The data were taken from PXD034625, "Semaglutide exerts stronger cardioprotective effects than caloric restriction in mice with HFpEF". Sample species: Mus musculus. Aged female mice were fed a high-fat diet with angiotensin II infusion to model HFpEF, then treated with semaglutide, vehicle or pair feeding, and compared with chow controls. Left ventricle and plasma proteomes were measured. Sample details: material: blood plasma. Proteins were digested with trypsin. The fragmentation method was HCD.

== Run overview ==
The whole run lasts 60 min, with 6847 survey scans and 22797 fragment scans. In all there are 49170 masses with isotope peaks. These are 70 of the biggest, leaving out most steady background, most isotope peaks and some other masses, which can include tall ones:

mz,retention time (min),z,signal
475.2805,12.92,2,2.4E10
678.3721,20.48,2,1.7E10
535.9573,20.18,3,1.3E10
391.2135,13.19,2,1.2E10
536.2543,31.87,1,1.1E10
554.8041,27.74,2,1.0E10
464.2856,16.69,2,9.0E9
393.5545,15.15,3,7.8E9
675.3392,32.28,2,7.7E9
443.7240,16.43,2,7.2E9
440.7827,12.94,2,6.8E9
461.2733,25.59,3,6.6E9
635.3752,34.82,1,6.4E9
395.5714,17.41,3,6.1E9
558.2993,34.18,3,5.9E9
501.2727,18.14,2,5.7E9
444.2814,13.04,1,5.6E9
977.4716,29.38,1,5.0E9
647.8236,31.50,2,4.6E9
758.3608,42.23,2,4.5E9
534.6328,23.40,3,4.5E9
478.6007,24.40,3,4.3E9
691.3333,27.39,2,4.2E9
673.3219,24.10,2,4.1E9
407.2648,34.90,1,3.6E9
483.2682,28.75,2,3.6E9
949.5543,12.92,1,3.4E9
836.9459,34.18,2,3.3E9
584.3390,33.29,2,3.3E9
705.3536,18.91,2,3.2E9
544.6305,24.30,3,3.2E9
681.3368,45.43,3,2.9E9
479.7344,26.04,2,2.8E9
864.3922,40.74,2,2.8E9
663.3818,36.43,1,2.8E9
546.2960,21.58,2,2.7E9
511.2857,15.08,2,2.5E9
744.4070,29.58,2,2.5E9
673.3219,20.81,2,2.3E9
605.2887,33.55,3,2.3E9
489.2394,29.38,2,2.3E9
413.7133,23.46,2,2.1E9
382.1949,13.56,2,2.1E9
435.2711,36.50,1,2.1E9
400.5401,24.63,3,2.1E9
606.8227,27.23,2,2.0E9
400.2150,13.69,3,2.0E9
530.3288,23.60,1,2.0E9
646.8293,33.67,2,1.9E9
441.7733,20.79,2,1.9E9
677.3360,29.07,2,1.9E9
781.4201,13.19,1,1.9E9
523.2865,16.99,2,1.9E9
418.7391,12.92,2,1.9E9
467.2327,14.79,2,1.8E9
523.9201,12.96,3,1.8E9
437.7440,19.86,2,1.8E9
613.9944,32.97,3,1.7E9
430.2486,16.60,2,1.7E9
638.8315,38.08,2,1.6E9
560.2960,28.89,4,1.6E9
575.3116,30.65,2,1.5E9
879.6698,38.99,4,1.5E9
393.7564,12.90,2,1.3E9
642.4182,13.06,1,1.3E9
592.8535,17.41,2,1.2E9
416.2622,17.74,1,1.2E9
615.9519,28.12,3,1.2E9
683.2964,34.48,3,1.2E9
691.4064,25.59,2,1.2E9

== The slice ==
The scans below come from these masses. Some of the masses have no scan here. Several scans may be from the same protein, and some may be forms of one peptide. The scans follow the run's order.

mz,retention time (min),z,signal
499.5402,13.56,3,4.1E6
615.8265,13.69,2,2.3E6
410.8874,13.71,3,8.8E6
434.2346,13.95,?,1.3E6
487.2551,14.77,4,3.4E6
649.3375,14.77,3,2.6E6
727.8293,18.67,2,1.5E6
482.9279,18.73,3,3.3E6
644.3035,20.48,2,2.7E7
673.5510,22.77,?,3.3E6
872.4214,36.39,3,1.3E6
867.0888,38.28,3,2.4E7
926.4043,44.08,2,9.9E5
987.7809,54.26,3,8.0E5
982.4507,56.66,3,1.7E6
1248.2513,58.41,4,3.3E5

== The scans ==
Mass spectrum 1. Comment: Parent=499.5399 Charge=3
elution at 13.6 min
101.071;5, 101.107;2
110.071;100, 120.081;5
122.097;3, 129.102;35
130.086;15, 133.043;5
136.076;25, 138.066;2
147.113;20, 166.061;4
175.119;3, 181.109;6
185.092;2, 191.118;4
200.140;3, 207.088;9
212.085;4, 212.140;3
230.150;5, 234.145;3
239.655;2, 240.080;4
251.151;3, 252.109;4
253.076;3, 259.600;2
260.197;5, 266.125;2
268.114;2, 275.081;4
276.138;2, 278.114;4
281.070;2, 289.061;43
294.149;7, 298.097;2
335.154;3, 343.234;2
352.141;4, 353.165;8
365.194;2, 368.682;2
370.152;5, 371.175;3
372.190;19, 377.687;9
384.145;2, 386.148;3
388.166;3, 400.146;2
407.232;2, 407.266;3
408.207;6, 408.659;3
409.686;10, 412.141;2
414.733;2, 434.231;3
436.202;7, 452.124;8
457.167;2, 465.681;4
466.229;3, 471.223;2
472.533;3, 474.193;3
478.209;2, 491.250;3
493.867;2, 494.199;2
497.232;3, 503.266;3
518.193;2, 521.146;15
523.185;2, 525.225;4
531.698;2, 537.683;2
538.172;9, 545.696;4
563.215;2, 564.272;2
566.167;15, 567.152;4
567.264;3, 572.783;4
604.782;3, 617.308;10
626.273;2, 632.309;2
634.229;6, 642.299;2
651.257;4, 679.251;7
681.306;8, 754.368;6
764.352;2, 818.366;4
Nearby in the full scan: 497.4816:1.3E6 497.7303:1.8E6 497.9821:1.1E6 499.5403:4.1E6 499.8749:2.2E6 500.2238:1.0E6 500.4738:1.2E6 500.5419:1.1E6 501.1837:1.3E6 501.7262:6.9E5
Rank 1: HC[Trioxidation]YNIHNC[Carbamidomethyl]IM[Oxidation]K
Match confidence: 90%
Next best: nothing close
From: Properdin (Cfp, P11680)
Explained peaks:
147.113	y1 +K
294.149	y2 +M[Oxidation]
407.232	y3 +I
567.264	y4 +C[Carbamidomethyl]
681.306	y5 +N
818.366	y6 +H
409.686	y6++
466.229	y7++ +I
604.782	y9++ +YN
289.061	b2 +HC[Trioxidation]
452.124	b3 +Y
566.167	b4 +N
679.251	b5 +I
408.659	b6++ +H
465.681	b7++ +N
545.696	b8++ +C[Carbamidomethyl]
129.102	y1-H2O
130.086	y1-NH3
230.150	y2-CH4SO
276.138	y2-H2O
343.234	y3-CH4SO
503.266	y4-CH4SO
617.308	y5-CH4SO
754.368	y6-CH4SO
377.687	y6-CH4SO++
434.231	y7-CH4SO++
572.783	y9-CH4SO++
400.146	b6-NH3++
457.167	b7-NH3++
538.172	a4
651.257	a5
478.209	p-CH4SO+++
493.867	p-NH3+++
251.151	int(IH)
252.109	int(HN)
275.081	int(NC[Carbamidomethyl])
278.114	int(YN)
365.194	int(NIH)
388.166	int(NC[Carbamidomethyl]I)
412.141	int(HNC[Carbamidomethyl])
525.225	int(IHNC[Carbamidomethyl])
101.107	imm K
110.071	imm H
133.043	imm C(cam)
136.076	imm Y
494.199	p-NH3+++ M+1

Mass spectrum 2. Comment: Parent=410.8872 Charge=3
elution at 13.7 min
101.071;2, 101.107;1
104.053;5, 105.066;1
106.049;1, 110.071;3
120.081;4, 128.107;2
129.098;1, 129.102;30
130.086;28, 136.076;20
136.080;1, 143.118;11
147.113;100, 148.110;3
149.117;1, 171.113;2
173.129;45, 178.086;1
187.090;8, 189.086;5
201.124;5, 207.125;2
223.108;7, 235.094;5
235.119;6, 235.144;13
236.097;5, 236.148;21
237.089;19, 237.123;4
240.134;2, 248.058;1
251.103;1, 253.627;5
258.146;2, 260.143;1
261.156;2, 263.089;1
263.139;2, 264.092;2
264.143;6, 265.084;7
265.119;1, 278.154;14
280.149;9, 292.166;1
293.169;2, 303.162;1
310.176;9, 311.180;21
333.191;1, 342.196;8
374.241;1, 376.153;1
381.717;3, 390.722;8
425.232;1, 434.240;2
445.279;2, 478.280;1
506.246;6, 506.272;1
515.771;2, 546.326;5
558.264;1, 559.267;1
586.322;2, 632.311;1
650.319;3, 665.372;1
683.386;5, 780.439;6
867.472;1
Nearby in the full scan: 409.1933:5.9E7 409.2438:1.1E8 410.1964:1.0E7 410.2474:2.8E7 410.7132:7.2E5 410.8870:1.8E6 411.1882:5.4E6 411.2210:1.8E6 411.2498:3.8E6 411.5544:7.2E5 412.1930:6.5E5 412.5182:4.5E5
Rank 1: SIYSPHTGIQK
Match confidence: 99%
Next best: nothing close
From: Carboxypeptidase Q (Cpq, Q9WVJ3)
Explained peaks:
147.113	y1 +K
445.279	y4 +GIQ
546.326	y5 +T
683.386	y6 +H
342.196	y6++
780.439	y7 +P
390.722	y7++
867.472	y8 +S
434.240	y8++
515.771	y9++ +Y
201.124	b2 +SI
129.102	y1-H2O
130.086	y1-NH3
258.146	y2-NH3
665.372	y6-H2O
333.191	y6-H2O++
381.717	y7-H2O++
425.232	y8-H2O++
173.129	a2
143.118	int(GI-CO)
171.113	int(GI)
207.125	int(PH-CO)
223.108	int(YS-CO)
235.119	int(PH)
251.103	int(YS)
506.272	int(PHTGI)
101.071	imm Q
101.107	imm K
110.071	imm H
136.076	imm Y

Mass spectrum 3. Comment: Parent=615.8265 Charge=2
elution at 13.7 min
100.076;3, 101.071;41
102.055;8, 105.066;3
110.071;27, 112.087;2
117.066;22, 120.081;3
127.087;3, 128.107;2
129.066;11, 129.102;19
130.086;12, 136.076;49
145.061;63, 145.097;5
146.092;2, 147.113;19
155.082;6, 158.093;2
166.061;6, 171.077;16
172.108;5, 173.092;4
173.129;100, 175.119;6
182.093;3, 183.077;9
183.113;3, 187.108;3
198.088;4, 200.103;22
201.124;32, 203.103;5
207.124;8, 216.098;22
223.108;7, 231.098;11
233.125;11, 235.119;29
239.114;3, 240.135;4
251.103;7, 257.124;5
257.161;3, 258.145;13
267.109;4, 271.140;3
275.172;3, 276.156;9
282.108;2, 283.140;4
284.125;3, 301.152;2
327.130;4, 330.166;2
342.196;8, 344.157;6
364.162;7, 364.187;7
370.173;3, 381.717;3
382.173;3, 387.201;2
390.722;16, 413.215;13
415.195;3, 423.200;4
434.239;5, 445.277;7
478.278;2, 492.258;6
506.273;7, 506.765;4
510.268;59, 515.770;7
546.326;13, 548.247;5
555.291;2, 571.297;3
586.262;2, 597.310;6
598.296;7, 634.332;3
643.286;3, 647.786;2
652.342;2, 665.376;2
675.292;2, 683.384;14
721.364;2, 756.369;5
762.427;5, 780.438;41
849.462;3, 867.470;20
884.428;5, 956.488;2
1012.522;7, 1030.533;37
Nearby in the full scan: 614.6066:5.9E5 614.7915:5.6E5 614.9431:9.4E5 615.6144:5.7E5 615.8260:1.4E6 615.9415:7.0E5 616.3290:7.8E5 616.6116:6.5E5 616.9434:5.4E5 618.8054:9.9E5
The same neutral mass as scan 2, at another charge and at about the same time. Shared peaks include that scan's y5, y6, y6++, y7, y7++, y8, y8++ and y9++.
Rank 1: SIYSPHTGIQK
Match confidence: 99%
Next best: nothing close
From: Carboxypeptidase Q (Cpq, Q9WVJ3)
Explained peaks:
147.113	y1 +K
275.172	y2 +Q
445.277	y4 +GI
546.326	y5 +T
683.384	y6 +H
342.196	y6++
780.438	y7 +P
390.722	y7++
867.470	y8 +S
434.239	y8++
1030.533	y9 +Y
515.770	y9++
201.124	b2 +SI
364.187	b3 +Y
956.488	b9
129.102	y1-H2O
130.086	y1-NH3
257.161	y2-H2O
258.145	y2-NH3
665.376	y6-H2O
762.427	y7-H2O
381.717	y7-H2O++
849.462	y8-H2O
1012.522	y9-H2O
506.765	y9-H2O++
183.113	b2-H2O
173.129	a2
207.124	int(PH-CO)
223.108	int(YS-CO)
235.119	int(PH)
239.114	int(HT)
251.103	int(YS)
423.200	int(SPHT)
506.273	int(PHTGI)
634.332	int(PHTGIQ)
101.071	imm Q
110.071	imm H
136.076	imm Y

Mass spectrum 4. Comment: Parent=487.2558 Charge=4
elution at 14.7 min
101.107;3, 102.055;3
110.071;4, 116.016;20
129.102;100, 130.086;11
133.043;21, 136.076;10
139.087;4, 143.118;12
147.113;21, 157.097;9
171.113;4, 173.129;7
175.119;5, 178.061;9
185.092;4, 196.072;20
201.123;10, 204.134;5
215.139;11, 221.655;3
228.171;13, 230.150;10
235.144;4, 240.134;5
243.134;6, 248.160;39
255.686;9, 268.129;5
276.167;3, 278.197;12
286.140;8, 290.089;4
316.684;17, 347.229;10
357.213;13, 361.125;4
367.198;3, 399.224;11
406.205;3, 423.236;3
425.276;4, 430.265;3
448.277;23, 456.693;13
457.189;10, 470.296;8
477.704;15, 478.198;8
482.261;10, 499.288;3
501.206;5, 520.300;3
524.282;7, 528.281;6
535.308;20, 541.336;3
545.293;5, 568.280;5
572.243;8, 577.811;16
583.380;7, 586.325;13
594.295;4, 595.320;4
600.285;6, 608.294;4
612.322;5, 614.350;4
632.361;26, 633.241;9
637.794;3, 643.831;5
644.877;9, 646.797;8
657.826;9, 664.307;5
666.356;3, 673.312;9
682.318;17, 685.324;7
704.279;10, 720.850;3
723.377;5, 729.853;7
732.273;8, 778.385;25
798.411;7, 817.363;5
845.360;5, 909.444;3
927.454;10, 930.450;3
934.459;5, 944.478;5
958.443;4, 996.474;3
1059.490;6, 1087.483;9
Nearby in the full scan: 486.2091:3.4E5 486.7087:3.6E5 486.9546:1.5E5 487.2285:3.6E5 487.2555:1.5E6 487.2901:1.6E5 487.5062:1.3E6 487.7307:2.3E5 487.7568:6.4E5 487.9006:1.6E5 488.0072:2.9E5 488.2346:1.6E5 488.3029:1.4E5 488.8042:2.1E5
Rank 1: VKELLANRDDC[Carbamidomethyl]PSTVTK
Match confidence: 99%
Next best: nothing close
From: Resistin-like gamma (Retnlg, Q8K426)
Explained peaks:
147.113	y1 +K
248.160	y2 +T
347.229	y3 +V
448.277	y4 +T
535.308	y5 +S
632.361	y6 +P
316.684	y6++
646.797	y11++
682.318	y12++ +A
228.171	b2 +VK
357.213	b3 +E
470.296	b4 +L
583.380	b5 +L
520.300	b9++
577.811	b10++ +D
657.826	b11++ +C[Carbamidomethyl]
129.102	y1-H2O
130.086	y1-NH3
230.150	y2-H2O
430.265	y4-H2O
614.350	y6-H2O
637.794	y11-H2O++
673.312	y12-H2O++
729.853	y13-H2O++
268.129	int(PST-H2O)
286.140	int(PST)
501.206	int(NRDD)
101.107	imm K
102.055	imm E
133.043	imm C(cam)

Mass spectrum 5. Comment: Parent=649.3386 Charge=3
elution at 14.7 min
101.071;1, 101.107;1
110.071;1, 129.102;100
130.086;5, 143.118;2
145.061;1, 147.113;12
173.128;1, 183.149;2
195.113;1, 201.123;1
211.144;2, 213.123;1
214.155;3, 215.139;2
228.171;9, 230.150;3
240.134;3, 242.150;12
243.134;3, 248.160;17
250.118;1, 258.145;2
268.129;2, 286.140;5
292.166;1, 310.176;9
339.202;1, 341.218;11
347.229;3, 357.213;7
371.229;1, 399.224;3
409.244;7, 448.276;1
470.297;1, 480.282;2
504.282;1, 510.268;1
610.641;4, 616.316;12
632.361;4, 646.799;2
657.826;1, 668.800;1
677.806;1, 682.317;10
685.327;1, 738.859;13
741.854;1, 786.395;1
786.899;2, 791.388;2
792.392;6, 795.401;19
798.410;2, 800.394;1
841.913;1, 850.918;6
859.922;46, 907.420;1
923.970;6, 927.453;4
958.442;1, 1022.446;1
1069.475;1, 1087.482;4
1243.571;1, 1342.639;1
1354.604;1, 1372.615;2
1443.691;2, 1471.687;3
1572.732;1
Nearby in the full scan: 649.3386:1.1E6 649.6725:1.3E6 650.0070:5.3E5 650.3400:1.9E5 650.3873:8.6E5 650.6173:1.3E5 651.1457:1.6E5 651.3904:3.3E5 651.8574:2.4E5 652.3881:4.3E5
The same neutral mass as scan 4, at another charge and at about the same time. Recurring here: that scan's b11++, y1, y2, y3, y4, y6, y11++ and y12++.
Rank 1: VKELLANRDDC[Carbamidomethyl]PSTVTK
Match confidence: 99%
Next best: nothing close
From: Resistin-like gamma (Retnlg, Q8K426)
Explained peaks:
147.113	y1 +K
248.160	y2 +T
347.229	y3 +V
448.276	y4 +T
632.361	y6 +PS
792.392	y7 +C[Carbamidomethyl]
907.420	y8 +D
1022.446	y9 +D
646.799	y11++ +NR
682.317	y12++ +A
738.859	y13++ +L
795.401	y14++ +L
859.922	y15++ +E
923.970	y16++ +K
616.316	y16+++
228.171	b2 +VK
357.213	b3 +E
470.297	b4 +L
657.826	b11++
800.394	b14++ +PST
129.102	y1-H2O
130.086	y1-NH3
230.150	y2-H2O
786.395	y14-H2O++
850.918	y15-H2O++
211.144	b2-NH3
339.202	b3-H2O
791.388	b14-H2O++
173.128	int(TV-CO)
201.123	int(TV)
215.139	int(EL-CO)
240.134	int(KE-H2O)
243.134	int(EL)
258.145	int(KE)
268.129	int(PST-H2O)
286.140	int(PST)
371.229	int(KEL)
101.107	imm K
786.899	y14-H2O++ M+1

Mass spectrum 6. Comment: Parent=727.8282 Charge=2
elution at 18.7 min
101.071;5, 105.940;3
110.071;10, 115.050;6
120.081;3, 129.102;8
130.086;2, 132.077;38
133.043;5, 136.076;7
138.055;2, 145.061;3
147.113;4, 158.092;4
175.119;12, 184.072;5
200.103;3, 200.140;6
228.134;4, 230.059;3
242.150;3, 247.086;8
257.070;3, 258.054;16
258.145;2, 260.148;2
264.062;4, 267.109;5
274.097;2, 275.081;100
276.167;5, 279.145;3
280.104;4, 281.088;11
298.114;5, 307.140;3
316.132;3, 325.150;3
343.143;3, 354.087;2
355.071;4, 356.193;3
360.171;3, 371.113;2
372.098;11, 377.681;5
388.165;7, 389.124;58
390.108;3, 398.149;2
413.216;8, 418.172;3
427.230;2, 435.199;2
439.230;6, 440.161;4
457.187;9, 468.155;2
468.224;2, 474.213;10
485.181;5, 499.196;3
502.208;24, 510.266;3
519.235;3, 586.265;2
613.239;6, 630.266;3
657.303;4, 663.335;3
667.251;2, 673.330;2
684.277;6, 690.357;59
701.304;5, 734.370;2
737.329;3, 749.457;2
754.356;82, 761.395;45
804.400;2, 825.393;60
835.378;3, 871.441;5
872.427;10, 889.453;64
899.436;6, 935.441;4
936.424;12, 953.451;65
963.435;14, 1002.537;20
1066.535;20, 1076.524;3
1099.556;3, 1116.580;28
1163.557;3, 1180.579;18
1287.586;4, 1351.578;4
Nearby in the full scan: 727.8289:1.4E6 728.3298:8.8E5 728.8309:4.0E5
Rank 1: NC[Carbamidomethyl]NIQAPAM[Oxidation]YTR
Match confidence: 99%
Next best: nothing close
From: Chymopasin (Ctrl, Q9ER05)
Explained peaks:
175.119	y1 +R
276.167	y2 +T
439.230	y3 +Y
586.265	y4 +M[Oxidation]
657.303	y5 +A
754.356	y6 +P
377.681	y6++
825.393	y7 +A
953.451	y8 +Q
1066.535	y9 +I
1180.579	y10 +N
275.081	b2 +NC[Carbamidomethyl]
389.124	b3 +N
502.208	b4 +I
630.266	b5 +Q
701.304	b6 +A
158.092	y1-NH3
690.357	y6-CH4SO
737.329	y6-NH3
761.395	y7-CH4SO
889.453	y8-CH4SO
935.441	y8-H2O
936.424	y8-NH3
468.224	y8-H2O++
1002.537	y9-CH4SO
1116.580	y10-CH4SO
1163.557	y10-NH3
257.070	b2-H2O
258.054	b2-NH3
371.113	b3-H2O
372.098	b3-NH3
485.181	b4-NH3
613.239	b5-NH3
684.277	b6-NH3
247.086	a2
474.213	a4
200.103	int(QA)
200.140	int(NI-CO)
228.134	int(NI)
242.150	int(IQ)
316.132	int(PAM[Oxidation])
356.193	int(NIQ)
388.165	int(C[Carbamidomethyl]NI)
427.230	int(NIQA)
101.071	imm Q
133.043	imm C(cam)
136.076	imm Y

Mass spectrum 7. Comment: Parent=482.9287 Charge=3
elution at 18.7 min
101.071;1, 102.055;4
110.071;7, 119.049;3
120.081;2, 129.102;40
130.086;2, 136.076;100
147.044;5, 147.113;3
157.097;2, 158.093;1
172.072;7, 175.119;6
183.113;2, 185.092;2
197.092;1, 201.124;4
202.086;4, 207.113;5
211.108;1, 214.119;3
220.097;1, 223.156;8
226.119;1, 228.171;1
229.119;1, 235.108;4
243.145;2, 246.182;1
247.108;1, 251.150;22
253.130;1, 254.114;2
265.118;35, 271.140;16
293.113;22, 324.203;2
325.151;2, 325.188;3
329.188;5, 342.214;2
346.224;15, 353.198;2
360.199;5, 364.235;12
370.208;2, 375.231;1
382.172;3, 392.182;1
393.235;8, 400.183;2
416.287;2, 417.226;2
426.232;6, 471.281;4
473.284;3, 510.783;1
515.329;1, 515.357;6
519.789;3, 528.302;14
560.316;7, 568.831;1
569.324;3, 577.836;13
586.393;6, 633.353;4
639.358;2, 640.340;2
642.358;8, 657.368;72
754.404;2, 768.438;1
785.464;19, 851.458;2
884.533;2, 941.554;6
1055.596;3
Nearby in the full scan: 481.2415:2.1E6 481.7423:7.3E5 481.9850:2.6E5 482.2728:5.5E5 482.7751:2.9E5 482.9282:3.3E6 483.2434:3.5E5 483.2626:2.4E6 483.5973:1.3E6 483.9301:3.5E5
Rank 1: YEVNGVKPSIGQR
Match confidence: 99%
Next best: nothing close
From: Bone morphogenetic protein 1 (Bmp1, P98063)
Explained peaks:
175.119	y1 +R
360.199	y3 +GQ
473.284	y4 +I
560.316	y5 +S
657.368	y6 +P
329.188	y6++
785.464	y7 +K
393.235	y7++
884.533	y8 +V
941.554	y9 +G
471.281	y9++
1055.596	y10 +N
528.302	y10++
577.836	y11++ +V
642.358	y12++ +E
293.113	b2 +YE
392.182	b3 +V
158.093	y1-NH3
639.358	y6-H2O
640.340	y6-NH3
768.438	y7-NH3
519.789	y10-NH3++
568.831	y11-H2O++
569.324	y11-NH3++
633.353	y12-H2O++
265.118	a2
129.102	int(GV-CO)
157.097	int(GV)
172.072	int(NG)
183.113	int(SI-H2O)
185.092	int(PS)
201.124	int(SI)
211.108	int(EV-H2O)
214.119	int(VN)
228.171	int(VK)
229.119	int(EV)
271.140	int(VNG)
370.208	int(VNGV)
400.183	int(EVNG)
101.071	imm Q
102.055	imm E
136.076	imm Y

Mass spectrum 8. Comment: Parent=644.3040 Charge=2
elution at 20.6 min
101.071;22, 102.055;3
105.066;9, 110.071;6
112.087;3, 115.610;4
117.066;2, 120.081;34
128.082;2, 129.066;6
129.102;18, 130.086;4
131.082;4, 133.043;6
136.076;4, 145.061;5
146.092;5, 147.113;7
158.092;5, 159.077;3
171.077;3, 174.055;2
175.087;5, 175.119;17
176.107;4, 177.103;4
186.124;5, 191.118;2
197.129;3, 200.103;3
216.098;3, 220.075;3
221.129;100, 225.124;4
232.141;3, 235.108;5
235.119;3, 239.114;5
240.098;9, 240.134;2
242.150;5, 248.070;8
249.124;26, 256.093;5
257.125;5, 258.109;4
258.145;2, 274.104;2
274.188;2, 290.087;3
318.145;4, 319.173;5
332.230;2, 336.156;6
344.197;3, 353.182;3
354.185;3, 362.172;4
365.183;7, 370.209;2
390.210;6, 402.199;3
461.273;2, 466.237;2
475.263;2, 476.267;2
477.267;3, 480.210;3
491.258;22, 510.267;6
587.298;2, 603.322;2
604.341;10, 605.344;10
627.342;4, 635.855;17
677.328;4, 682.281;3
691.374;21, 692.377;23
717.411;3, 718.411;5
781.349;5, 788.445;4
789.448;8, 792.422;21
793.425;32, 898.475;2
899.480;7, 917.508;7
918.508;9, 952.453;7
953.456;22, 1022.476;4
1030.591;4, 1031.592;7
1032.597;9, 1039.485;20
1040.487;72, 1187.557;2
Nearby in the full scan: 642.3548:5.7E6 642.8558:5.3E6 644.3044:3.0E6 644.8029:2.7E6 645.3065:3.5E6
Rank 1: TFSC[Carbamidomethyl]TSITASGR
Match confidence: 99%
Next best: nothing close
From: Resistin-like gamma (Retnlg, Q8K426)
Explained peaks:
175.119	y1 +R
232.141	y2 +G
319.173	y3 +S
390.210	y4 +A
491.258	y5 +T
604.341	y6 +I
691.374	y7 +S
792.422	y8 +T
952.453	y9 +C[Carbamidomethyl]
1039.485	y10 +S
249.124	b2 +TF
336.156	b3 +S
158.092	y1-NH3
318.145	b3-H2O
221.129	a2
216.098	int(ASG)
112.087	imm R-NH3
120.081	imm F
133.043	imm C(cam)

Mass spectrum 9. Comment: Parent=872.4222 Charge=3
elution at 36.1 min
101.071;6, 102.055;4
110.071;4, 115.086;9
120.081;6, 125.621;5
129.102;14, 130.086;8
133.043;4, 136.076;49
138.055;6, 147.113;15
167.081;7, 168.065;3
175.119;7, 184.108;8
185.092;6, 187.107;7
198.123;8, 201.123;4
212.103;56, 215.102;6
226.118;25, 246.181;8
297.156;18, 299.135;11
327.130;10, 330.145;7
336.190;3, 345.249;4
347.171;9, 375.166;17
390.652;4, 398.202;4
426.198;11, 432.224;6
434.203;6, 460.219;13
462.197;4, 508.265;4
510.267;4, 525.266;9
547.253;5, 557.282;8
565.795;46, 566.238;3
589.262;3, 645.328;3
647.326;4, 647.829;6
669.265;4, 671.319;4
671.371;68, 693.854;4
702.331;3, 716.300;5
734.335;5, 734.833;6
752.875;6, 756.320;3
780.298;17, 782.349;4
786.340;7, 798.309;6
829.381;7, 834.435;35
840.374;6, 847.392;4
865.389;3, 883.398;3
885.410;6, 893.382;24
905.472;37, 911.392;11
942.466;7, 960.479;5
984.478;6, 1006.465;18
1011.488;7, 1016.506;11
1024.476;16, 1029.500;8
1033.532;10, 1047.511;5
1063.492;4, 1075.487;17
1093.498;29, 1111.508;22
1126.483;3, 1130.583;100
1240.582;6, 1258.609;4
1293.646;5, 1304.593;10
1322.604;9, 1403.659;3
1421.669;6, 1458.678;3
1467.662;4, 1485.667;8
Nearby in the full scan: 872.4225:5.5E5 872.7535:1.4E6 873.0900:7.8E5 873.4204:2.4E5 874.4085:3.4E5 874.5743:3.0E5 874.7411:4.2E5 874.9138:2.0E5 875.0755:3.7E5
Rank 1: EPTM[Oxidation]HGEILSPNYPQAYPNDVVK
Match confidence: 75%
Next best: EP[Oxidation]TMHGEILSPNYPQAYPNDVVK (prob. 10%); EPTMH[Oxidation]GEILSPNYPQAYPNDVVK (prob. 10%)
From: Complement C1s-1 subcomponent (C1s1, Q8CG14) (or a close relative)
Explained peaks (top candidate):
147.113	y1 +K
246.181	y2 +V
345.249	y3 +V
671.371	y6 +PND
336.190	y6++
834.435	y7 +Y
905.472	y8 +A
1033.532	y9 +Q
1130.583	y10 +P
565.795	y10++
1293.646	y11 +Y
647.326	y11++
752.875	y13++ +PN
669.265	b6
798.309	b7 +E
911.392	b8 +I
1024.476	b9 +L
1111.508	b10 +S
1322.604	b12 +PN
1485.667	b13 +Y
129.102	y1-H2O
130.086	y1-NH3
1016.506	y9-NH3
508.265	y9-H2O++
557.282	y10-NH3++
780.298	b7-H2O
390.652	b7-H2O++
847.392	b8-CH4SO
893.382	b8-H2O
960.479	b9-CH4SO
1006.465	b9-H2O
1047.511	b10-CH4SO
1093.498	b10-H2O
547.253	b10-H2O++
1258.609	b12-CH4SO
1304.593	b12-H2O
1421.669	b13-CH4SO
1467.662	b13-H2O
734.335	b13-H2O++
102.055	a1
883.398	a8
167.081	int(SP-H2O)
184.108	int(PN-CO)
185.092	int(SP)
187.107	int(DV-CO)
198.123	int(PQ-CO)
201.123	int(LS)
212.103	int(PN)
215.102	int(DV)
226.118	int(PQ)
297.156	int(PQA)
299.135	int(SPN)
327.130	int(PND)
375.166	int(PNY)
426.198	int(PNDV)
460.219	int(YPQA)
462.197	int(SPNY)
525.266	int(PNDVV)
671.319	int(PNYPQA)
101.071	imm Q
110.071	imm H
136.076	imm Y
647.829	y11++ M+1
734.833	b13-H2O++ M+1

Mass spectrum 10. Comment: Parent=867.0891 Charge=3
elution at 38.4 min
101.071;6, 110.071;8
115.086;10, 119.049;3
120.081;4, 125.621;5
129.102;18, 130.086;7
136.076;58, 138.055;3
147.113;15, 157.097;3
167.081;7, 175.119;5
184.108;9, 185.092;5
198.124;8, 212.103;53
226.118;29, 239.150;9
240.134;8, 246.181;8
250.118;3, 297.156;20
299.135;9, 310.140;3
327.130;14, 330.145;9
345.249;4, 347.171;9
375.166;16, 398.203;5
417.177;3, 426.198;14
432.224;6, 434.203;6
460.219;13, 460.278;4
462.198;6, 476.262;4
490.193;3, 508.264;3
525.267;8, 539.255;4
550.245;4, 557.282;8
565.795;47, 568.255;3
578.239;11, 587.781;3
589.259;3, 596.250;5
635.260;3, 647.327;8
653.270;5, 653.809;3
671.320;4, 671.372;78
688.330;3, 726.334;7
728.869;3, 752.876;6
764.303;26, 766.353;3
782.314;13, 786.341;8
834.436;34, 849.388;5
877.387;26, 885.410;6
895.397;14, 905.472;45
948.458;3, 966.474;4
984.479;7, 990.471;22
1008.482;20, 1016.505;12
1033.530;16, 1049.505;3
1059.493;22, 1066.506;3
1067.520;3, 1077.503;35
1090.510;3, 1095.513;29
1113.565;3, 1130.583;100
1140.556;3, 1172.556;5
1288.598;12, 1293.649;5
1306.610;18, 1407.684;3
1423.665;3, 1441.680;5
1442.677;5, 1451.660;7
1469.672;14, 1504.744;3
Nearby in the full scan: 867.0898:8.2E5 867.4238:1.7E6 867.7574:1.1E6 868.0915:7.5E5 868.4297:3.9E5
Rank 1: EPTMHGEILSPNYPQAYPNDVVK
Match confidence: 99%
Next best: nothing close
From: Complement C1s-1 subcomponent (C1s1, Q8CG14) (or a close relative)
Explained peaks:
147.113	y1 +K
246.181	y2 +V
345.249	y3 +V
460.278	y4 +D
671.372	y6 +PN
834.436	y7 +Y
905.472	y8 +A
1033.530	y9 +Q
1130.583	y10 +P
565.795	y10++
1293.649	y11 +Y
647.327	y11++
1407.684	y12 +N
1504.744	y13 +P
752.876	y13++
596.250	b5
653.270	b6 +G
782.314	b7 +E
895.397	b8 +I
1008.482	b9 +L
1095.513	b10 +S
1306.610	b12 +PN
653.809	b12++
1469.672	b13 +Y
129.102	y1-H2O
130.086	y1-NH3
1016.505	y9-NH3
508.264	y9-H2O++
1113.565	y10-NH3
557.282	y10-NH3++
310.140	b3-H2O
578.239	b5-H2O
635.260	b6-H2O
764.303	b7-H2O
877.387	b8-H2O
990.471	b9-H2O
1077.503	b10-H2O
539.255	b10-H2O++
587.781	b11-H2O++
1288.598	b12-H2O
1451.660	b13-H2O
726.334	b13-H2O++
568.255	a5
1067.520	a10
1441.680	a13
157.097	int(SP-CO)
167.081	int(SP-H2O)
184.108	int(PN-CO)
185.092	int(SP)
198.124	int(PQ-CO)
212.103	int(PN)
226.118	int(PQ)
297.156	int(PQA)
299.135	int(SPN)
327.130	int(PND)
375.166	int(PNY)
426.198	int(PNDV)
460.219	int(YPQA)
462.198	int(SPNY)
490.193	int(YPND)
525.267	int(PNDVV)
101.071	imm Q
110.071	imm H
136.076	imm Y
1442.677	a13 M+1

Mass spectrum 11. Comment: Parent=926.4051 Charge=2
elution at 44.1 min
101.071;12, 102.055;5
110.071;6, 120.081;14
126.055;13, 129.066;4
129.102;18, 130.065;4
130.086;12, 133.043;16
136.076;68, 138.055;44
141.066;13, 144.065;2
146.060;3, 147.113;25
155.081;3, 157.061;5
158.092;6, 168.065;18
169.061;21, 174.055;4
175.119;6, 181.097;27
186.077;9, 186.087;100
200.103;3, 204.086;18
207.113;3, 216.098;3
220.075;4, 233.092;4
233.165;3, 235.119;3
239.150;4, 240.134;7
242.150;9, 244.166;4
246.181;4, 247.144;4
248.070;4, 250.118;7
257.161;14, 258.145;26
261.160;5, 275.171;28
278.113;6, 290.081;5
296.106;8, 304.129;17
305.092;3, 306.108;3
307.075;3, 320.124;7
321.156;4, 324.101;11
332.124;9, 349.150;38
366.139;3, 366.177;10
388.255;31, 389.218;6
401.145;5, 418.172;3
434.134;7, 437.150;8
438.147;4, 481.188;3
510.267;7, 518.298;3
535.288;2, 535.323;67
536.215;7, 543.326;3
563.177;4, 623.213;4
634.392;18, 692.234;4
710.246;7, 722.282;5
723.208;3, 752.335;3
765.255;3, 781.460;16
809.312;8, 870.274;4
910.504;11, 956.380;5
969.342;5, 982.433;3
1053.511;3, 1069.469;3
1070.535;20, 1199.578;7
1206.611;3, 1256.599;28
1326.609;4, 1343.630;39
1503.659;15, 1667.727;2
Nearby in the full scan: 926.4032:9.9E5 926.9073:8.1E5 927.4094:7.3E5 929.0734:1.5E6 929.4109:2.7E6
Rank 1: ANYC[Carbamidomethyl]SGEC[Carbamidomethyl]EFVFLQK
Match confidence: 99%
Next best: nothing close
From: Growth/differentiation factor 8 (Mstn, O08689)
Explained peaks:
147.113	y1 +K
275.171	y2 +Q
388.255	y3 +L
535.323	y4 +F
634.392	y5 +V
781.460	y6 +F
910.504	y7 +E
1070.535	y8 +C[Carbamidomethyl]
1199.578	y9 +E
1256.599	y10 +G
1343.630	y11 +S
1503.659	y12 +C[Carbamidomethyl]
752.335	y12++
186.087	b2 +AN
349.150	b3 +Y
129.102	y1-H2O
130.086	y1-NH3
257.161	y2-H2O
258.145	y2-NH3
518.298	y4-NH3
1053.511	y8-NH3
1326.609	y11-NH3
169.061	b2-NH3
332.124	b3-NH3
765.255	b7-NH3
158.092	a2
321.156	a3
220.075	int(C[Carbamidomethyl]S-CO)
233.165	int(FL-CO)
242.150	int(LQ)
247.144	int(FV)
248.070	int(C[Carbamidomethyl]S)
250.118	int(NY-CO)
261.160	int(FL)
278.113	int(NY)
290.081	int(EC[Carbamidomethyl])
296.106	int(YC[Carbamidomethyl]-CO)
305.092	int(C[Carbamidomethyl]SG)
324.101	int(YC[Carbamidomethyl])
389.218	int(FLQ)
434.134	int(C[Carbamidomethyl]SGE)
437.150	int(C[Carbamidomethyl]EF)
438.147	int(NYC[Carbamidomethyl])
536.215	int(C[Carbamidomethyl]EFV)
101.071	imm Q
102.055	imm E
120.081	imm F
133.043	imm C(cam)
136.076	imm Y

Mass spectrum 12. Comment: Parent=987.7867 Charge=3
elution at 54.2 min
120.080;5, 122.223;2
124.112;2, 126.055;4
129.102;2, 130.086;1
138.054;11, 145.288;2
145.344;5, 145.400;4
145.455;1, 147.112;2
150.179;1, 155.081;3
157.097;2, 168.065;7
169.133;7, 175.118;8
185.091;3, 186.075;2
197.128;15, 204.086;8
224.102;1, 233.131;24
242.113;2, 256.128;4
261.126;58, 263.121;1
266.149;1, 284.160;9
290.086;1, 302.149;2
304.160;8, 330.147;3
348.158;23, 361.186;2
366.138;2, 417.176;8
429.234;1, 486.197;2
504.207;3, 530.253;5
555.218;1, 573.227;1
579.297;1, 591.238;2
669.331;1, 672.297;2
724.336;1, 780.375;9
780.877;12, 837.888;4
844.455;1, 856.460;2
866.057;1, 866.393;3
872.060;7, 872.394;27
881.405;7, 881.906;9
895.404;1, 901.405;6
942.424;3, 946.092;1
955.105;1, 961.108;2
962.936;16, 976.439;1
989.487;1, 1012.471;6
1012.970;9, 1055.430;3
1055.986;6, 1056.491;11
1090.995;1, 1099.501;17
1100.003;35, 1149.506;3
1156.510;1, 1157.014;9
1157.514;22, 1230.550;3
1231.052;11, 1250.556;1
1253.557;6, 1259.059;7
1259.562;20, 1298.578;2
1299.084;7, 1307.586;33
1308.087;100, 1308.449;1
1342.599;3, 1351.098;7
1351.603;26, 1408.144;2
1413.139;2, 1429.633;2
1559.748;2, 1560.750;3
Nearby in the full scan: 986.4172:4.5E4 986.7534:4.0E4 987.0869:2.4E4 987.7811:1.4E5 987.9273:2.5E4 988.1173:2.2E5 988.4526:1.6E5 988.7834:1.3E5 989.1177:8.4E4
Rank 1: M[Oxidation]LSPGFDSSVYSDLC[Carbamidomethyl]EATEAVRPEER
Match confidence: 90%
Next best: nothing close
From: ADAMTS-like protein 2 (Adamtsl2, Q7TSK7)
Explained peaks:
175.118	y1 +R
304.160	y2 +E
530.253	y4 +PE
856.460	y7 +AVR
579.297	y10++ +ATE
1559.748	y13 +LC[Carbamidomethyl]E
780.375	y13++
837.888	y14++ +D
881.405	y15++ +S
962.936	y16++ +Y
1012.471	y17++ +V
1055.986	y18++ +S
1099.501	y19++ +S
1157.014	y20++ +D
1230.550	y21++ +F
1259.059	y22++ +G
1307.586	y23++ +P
872.060	y23+++
1351.098	y24++ +S
261.126	b2 +M[Oxidation]L
348.158	b3 +S
669.331	y5-NH3
1429.633	y12-NH3
872.394	y15-H2O++
1090.995	y19-NH3++
1250.556	y22-NH3++
1298.578	y23-H2O++
1299.084	y23-NH3++
1342.599	y24-NH3++
197.128	b2-CH4SO
284.160	b3-CH4SO
330.147	b3-H2O
233.131	a2
155.081	int(PG)
157.097	int(SP-CO)
185.091	int(SP)
224.102	int(SPG-H2O)
242.113	int(SPG)
302.149	int(PGF)
417.176	int(PGFD)
504.207	int(PGFDS)
591.238	int(PGFDSS)
120.080	imm F
780.877	y13++ M+1
881.906	y15++ M+1
1012.970	y17++ M+1
1056.491	y18++ M+1
1100.003	y19++ M+1
1157.514	y20++ M+1
1259.562	y22++ M+1
1308.087	y23++ M+1
1560.750	y13 M+1

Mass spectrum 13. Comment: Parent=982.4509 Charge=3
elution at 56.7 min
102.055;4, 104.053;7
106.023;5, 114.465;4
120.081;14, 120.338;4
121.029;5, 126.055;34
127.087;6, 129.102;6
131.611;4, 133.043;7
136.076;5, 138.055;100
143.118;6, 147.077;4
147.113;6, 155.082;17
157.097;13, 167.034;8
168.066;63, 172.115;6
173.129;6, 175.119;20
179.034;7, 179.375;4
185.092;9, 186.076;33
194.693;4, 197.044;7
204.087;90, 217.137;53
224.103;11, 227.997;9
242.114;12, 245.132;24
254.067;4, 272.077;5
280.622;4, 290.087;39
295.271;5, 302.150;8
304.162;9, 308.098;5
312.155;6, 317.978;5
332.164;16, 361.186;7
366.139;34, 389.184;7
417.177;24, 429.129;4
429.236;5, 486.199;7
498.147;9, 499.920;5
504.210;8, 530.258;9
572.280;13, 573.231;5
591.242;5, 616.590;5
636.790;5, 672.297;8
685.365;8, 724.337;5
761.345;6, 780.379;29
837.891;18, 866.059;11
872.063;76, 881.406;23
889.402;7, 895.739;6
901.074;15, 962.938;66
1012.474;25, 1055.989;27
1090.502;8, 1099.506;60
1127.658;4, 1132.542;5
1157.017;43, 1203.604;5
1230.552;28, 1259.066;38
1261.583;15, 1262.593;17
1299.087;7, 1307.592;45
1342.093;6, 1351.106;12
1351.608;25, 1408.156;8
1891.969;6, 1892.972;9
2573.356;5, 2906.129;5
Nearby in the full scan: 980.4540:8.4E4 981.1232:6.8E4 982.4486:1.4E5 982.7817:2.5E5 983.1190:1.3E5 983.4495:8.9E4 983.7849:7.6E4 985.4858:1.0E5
Relative to scan 12, this peptide measures about 16.01 Da lighter. Recurring here: scan 12's y18++, y19++, y20++, y21++, y22++, y23++, y23+++ and y24++.
Rank 1: MLSPGFDSSVYSDLC[Carbamidomethyl]EATEAVRPEER
Match confidence: 99%
Next best: nothing close
From: ADAMTS-like protein 2 (Adamtsl2, Q7TSK7)
Explained peaks:
175.119	y1 +R
304.162	y2 +E
530.258	y4 +PE
780.379	y13++
837.891	y14++ +D
881.406	y15++ +S
962.938	y16++ +Y
1012.474	y17++ +V
1055.989	y18++ +S
1099.506	y19++ +S
1157.017	y20++ +D
1230.552	y21++ +F
1259.066	y22++ +G
1307.592	y23++ +P
872.063	y23+++
1351.106	y24++ +S
901.074	y24+++
245.132	b2 +ML
332.164	b3 +S
1090.502	y19-H2O++
1299.087	y23-NH3++
1342.093	y24-H2O++
217.137	a2
224.103	int(SPG-H2O)
242.114	int(SPG)
302.150	int(PGF)
389.184	int(SPGF)
417.177	int(PGFD)
504.210	int(PGFDS)
591.242	int(PGFDSS)
102.055	imm E
104.053	imm M
120.081	imm F
133.043	imm C(cam)
136.076	imm Y
1351.608	y24++ M+1

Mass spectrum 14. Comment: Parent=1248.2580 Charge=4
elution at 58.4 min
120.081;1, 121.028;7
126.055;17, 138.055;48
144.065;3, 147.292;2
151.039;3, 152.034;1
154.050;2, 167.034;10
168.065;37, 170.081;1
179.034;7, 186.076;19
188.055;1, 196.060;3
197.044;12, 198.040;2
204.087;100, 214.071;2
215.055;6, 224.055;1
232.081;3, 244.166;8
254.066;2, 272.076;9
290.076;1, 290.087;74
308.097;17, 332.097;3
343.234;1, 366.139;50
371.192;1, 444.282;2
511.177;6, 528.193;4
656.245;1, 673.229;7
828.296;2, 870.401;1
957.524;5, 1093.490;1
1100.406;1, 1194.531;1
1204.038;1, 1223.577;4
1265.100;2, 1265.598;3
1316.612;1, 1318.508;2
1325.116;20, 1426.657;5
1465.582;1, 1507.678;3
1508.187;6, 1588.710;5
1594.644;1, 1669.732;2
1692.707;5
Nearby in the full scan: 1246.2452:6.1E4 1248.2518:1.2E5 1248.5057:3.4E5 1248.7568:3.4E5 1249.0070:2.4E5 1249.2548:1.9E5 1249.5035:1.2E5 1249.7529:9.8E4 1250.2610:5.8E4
Rank 1: GVDSC[Carbamidomethyl]HGDSGGAFAFQVPN[Glycan:HexNAc4Hex5NeuGc3]VTVPK
Match confidence: 90%
Next best: nothing close
From: Complement C1s-1 subcomponent (C1s1, Q8CG14)
Explained peaks:
244.166	y2 +PK
343.234	y3 +V
444.282	y4 +T
656.245	b6
828.296	b8 +GD
1100.406	b12
1318.508	b14 +FA
1465.582	b15 +F
1692.707	b17 +QV
1093.490	b22-NH3++
138.055	HexNAc fragment
144.065	HexNAc fragment
168.065	HexNAc-2H2O
186.076	HexNAc-H2O
204.087	HexNAc
290.087	NeuGc-H2O
308.097	NeuGc
366.139	HexHexNAc
528.193	Hex2HexNAc
1223.577	Y0++
1325.116	Y1++
1426.657	Y2++
1507.678	Y3++
1588.710	Y4++
1669.732	Y5++
120.081	imm F
1508.187	Y3++ M+1

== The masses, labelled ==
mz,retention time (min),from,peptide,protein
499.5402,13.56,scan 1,HC[Trioxidation]YNIHNC[Carbamidomethyl]IM[Oxidation]K,Cfp
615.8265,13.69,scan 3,SIYSPHTGIQK,Cpq
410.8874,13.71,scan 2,SIYSPHTGIQK,Cpq
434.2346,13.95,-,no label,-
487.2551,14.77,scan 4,VKELLANRDDC[Carbamidomethyl]PSTVTK,Retnlg
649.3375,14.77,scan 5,VKELLANRDDC[Carbamidomethyl]PSTVTK,Retnlg
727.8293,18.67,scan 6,NC[Carbamidomethyl]NIQAPAM[Oxidation]YTR,Ctrl
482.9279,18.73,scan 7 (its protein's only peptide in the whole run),YEVNGVKPSIGQR,Bmp1 (rests on one peptide)
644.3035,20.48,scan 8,TFSC[Carbamidomethyl]TSITASGR,Retnlg
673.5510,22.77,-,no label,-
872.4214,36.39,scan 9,EPTM[Oxidation]HGEILSPNYPQAYPNDVVK (site uncertain),C1s1 (or a close relative)
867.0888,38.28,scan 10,EPTMHGEILSPNYPQAYPNDVVK,C1s1 (or a close relative)
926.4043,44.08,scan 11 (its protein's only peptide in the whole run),ANYC[Carbamidomethyl]SGEC[Carbamidomethyl]EFVFLQK,Mstn (rests on one peptide)
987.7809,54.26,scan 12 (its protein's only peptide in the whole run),M[Oxidation]LSPGFDSSVYSDLC[Carbamidomethyl]EATEAVRPEER,Adamtsl2 (rests on one peptide)
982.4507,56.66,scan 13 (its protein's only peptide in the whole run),MLSPGFDSSVYSDLC[Carbamidomethyl]EATEAVRPEER,Adamtsl2 (rests on one peptide)
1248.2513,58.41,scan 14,GVDSC[Carbamidomethyl]HGDSGGAFAFQVPN[Glycan:HexNAc4Hex5NeuGc3]VTVPK,C1s1

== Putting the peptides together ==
- Scans 4, 5 and 8: 2 peptides of Resistin-like gamma (Retnlg, Q8K426). These scans cover residues 41-69 of its 117 residues.
- Scans 9, 10 and 14: 2 peptides of Complement C1s-1 subcomponent (C1s1, Q8CG14). These scans cover residues 16-38 and 623-646 of its 688 residues. 1 of the peptides could also come from a close relative.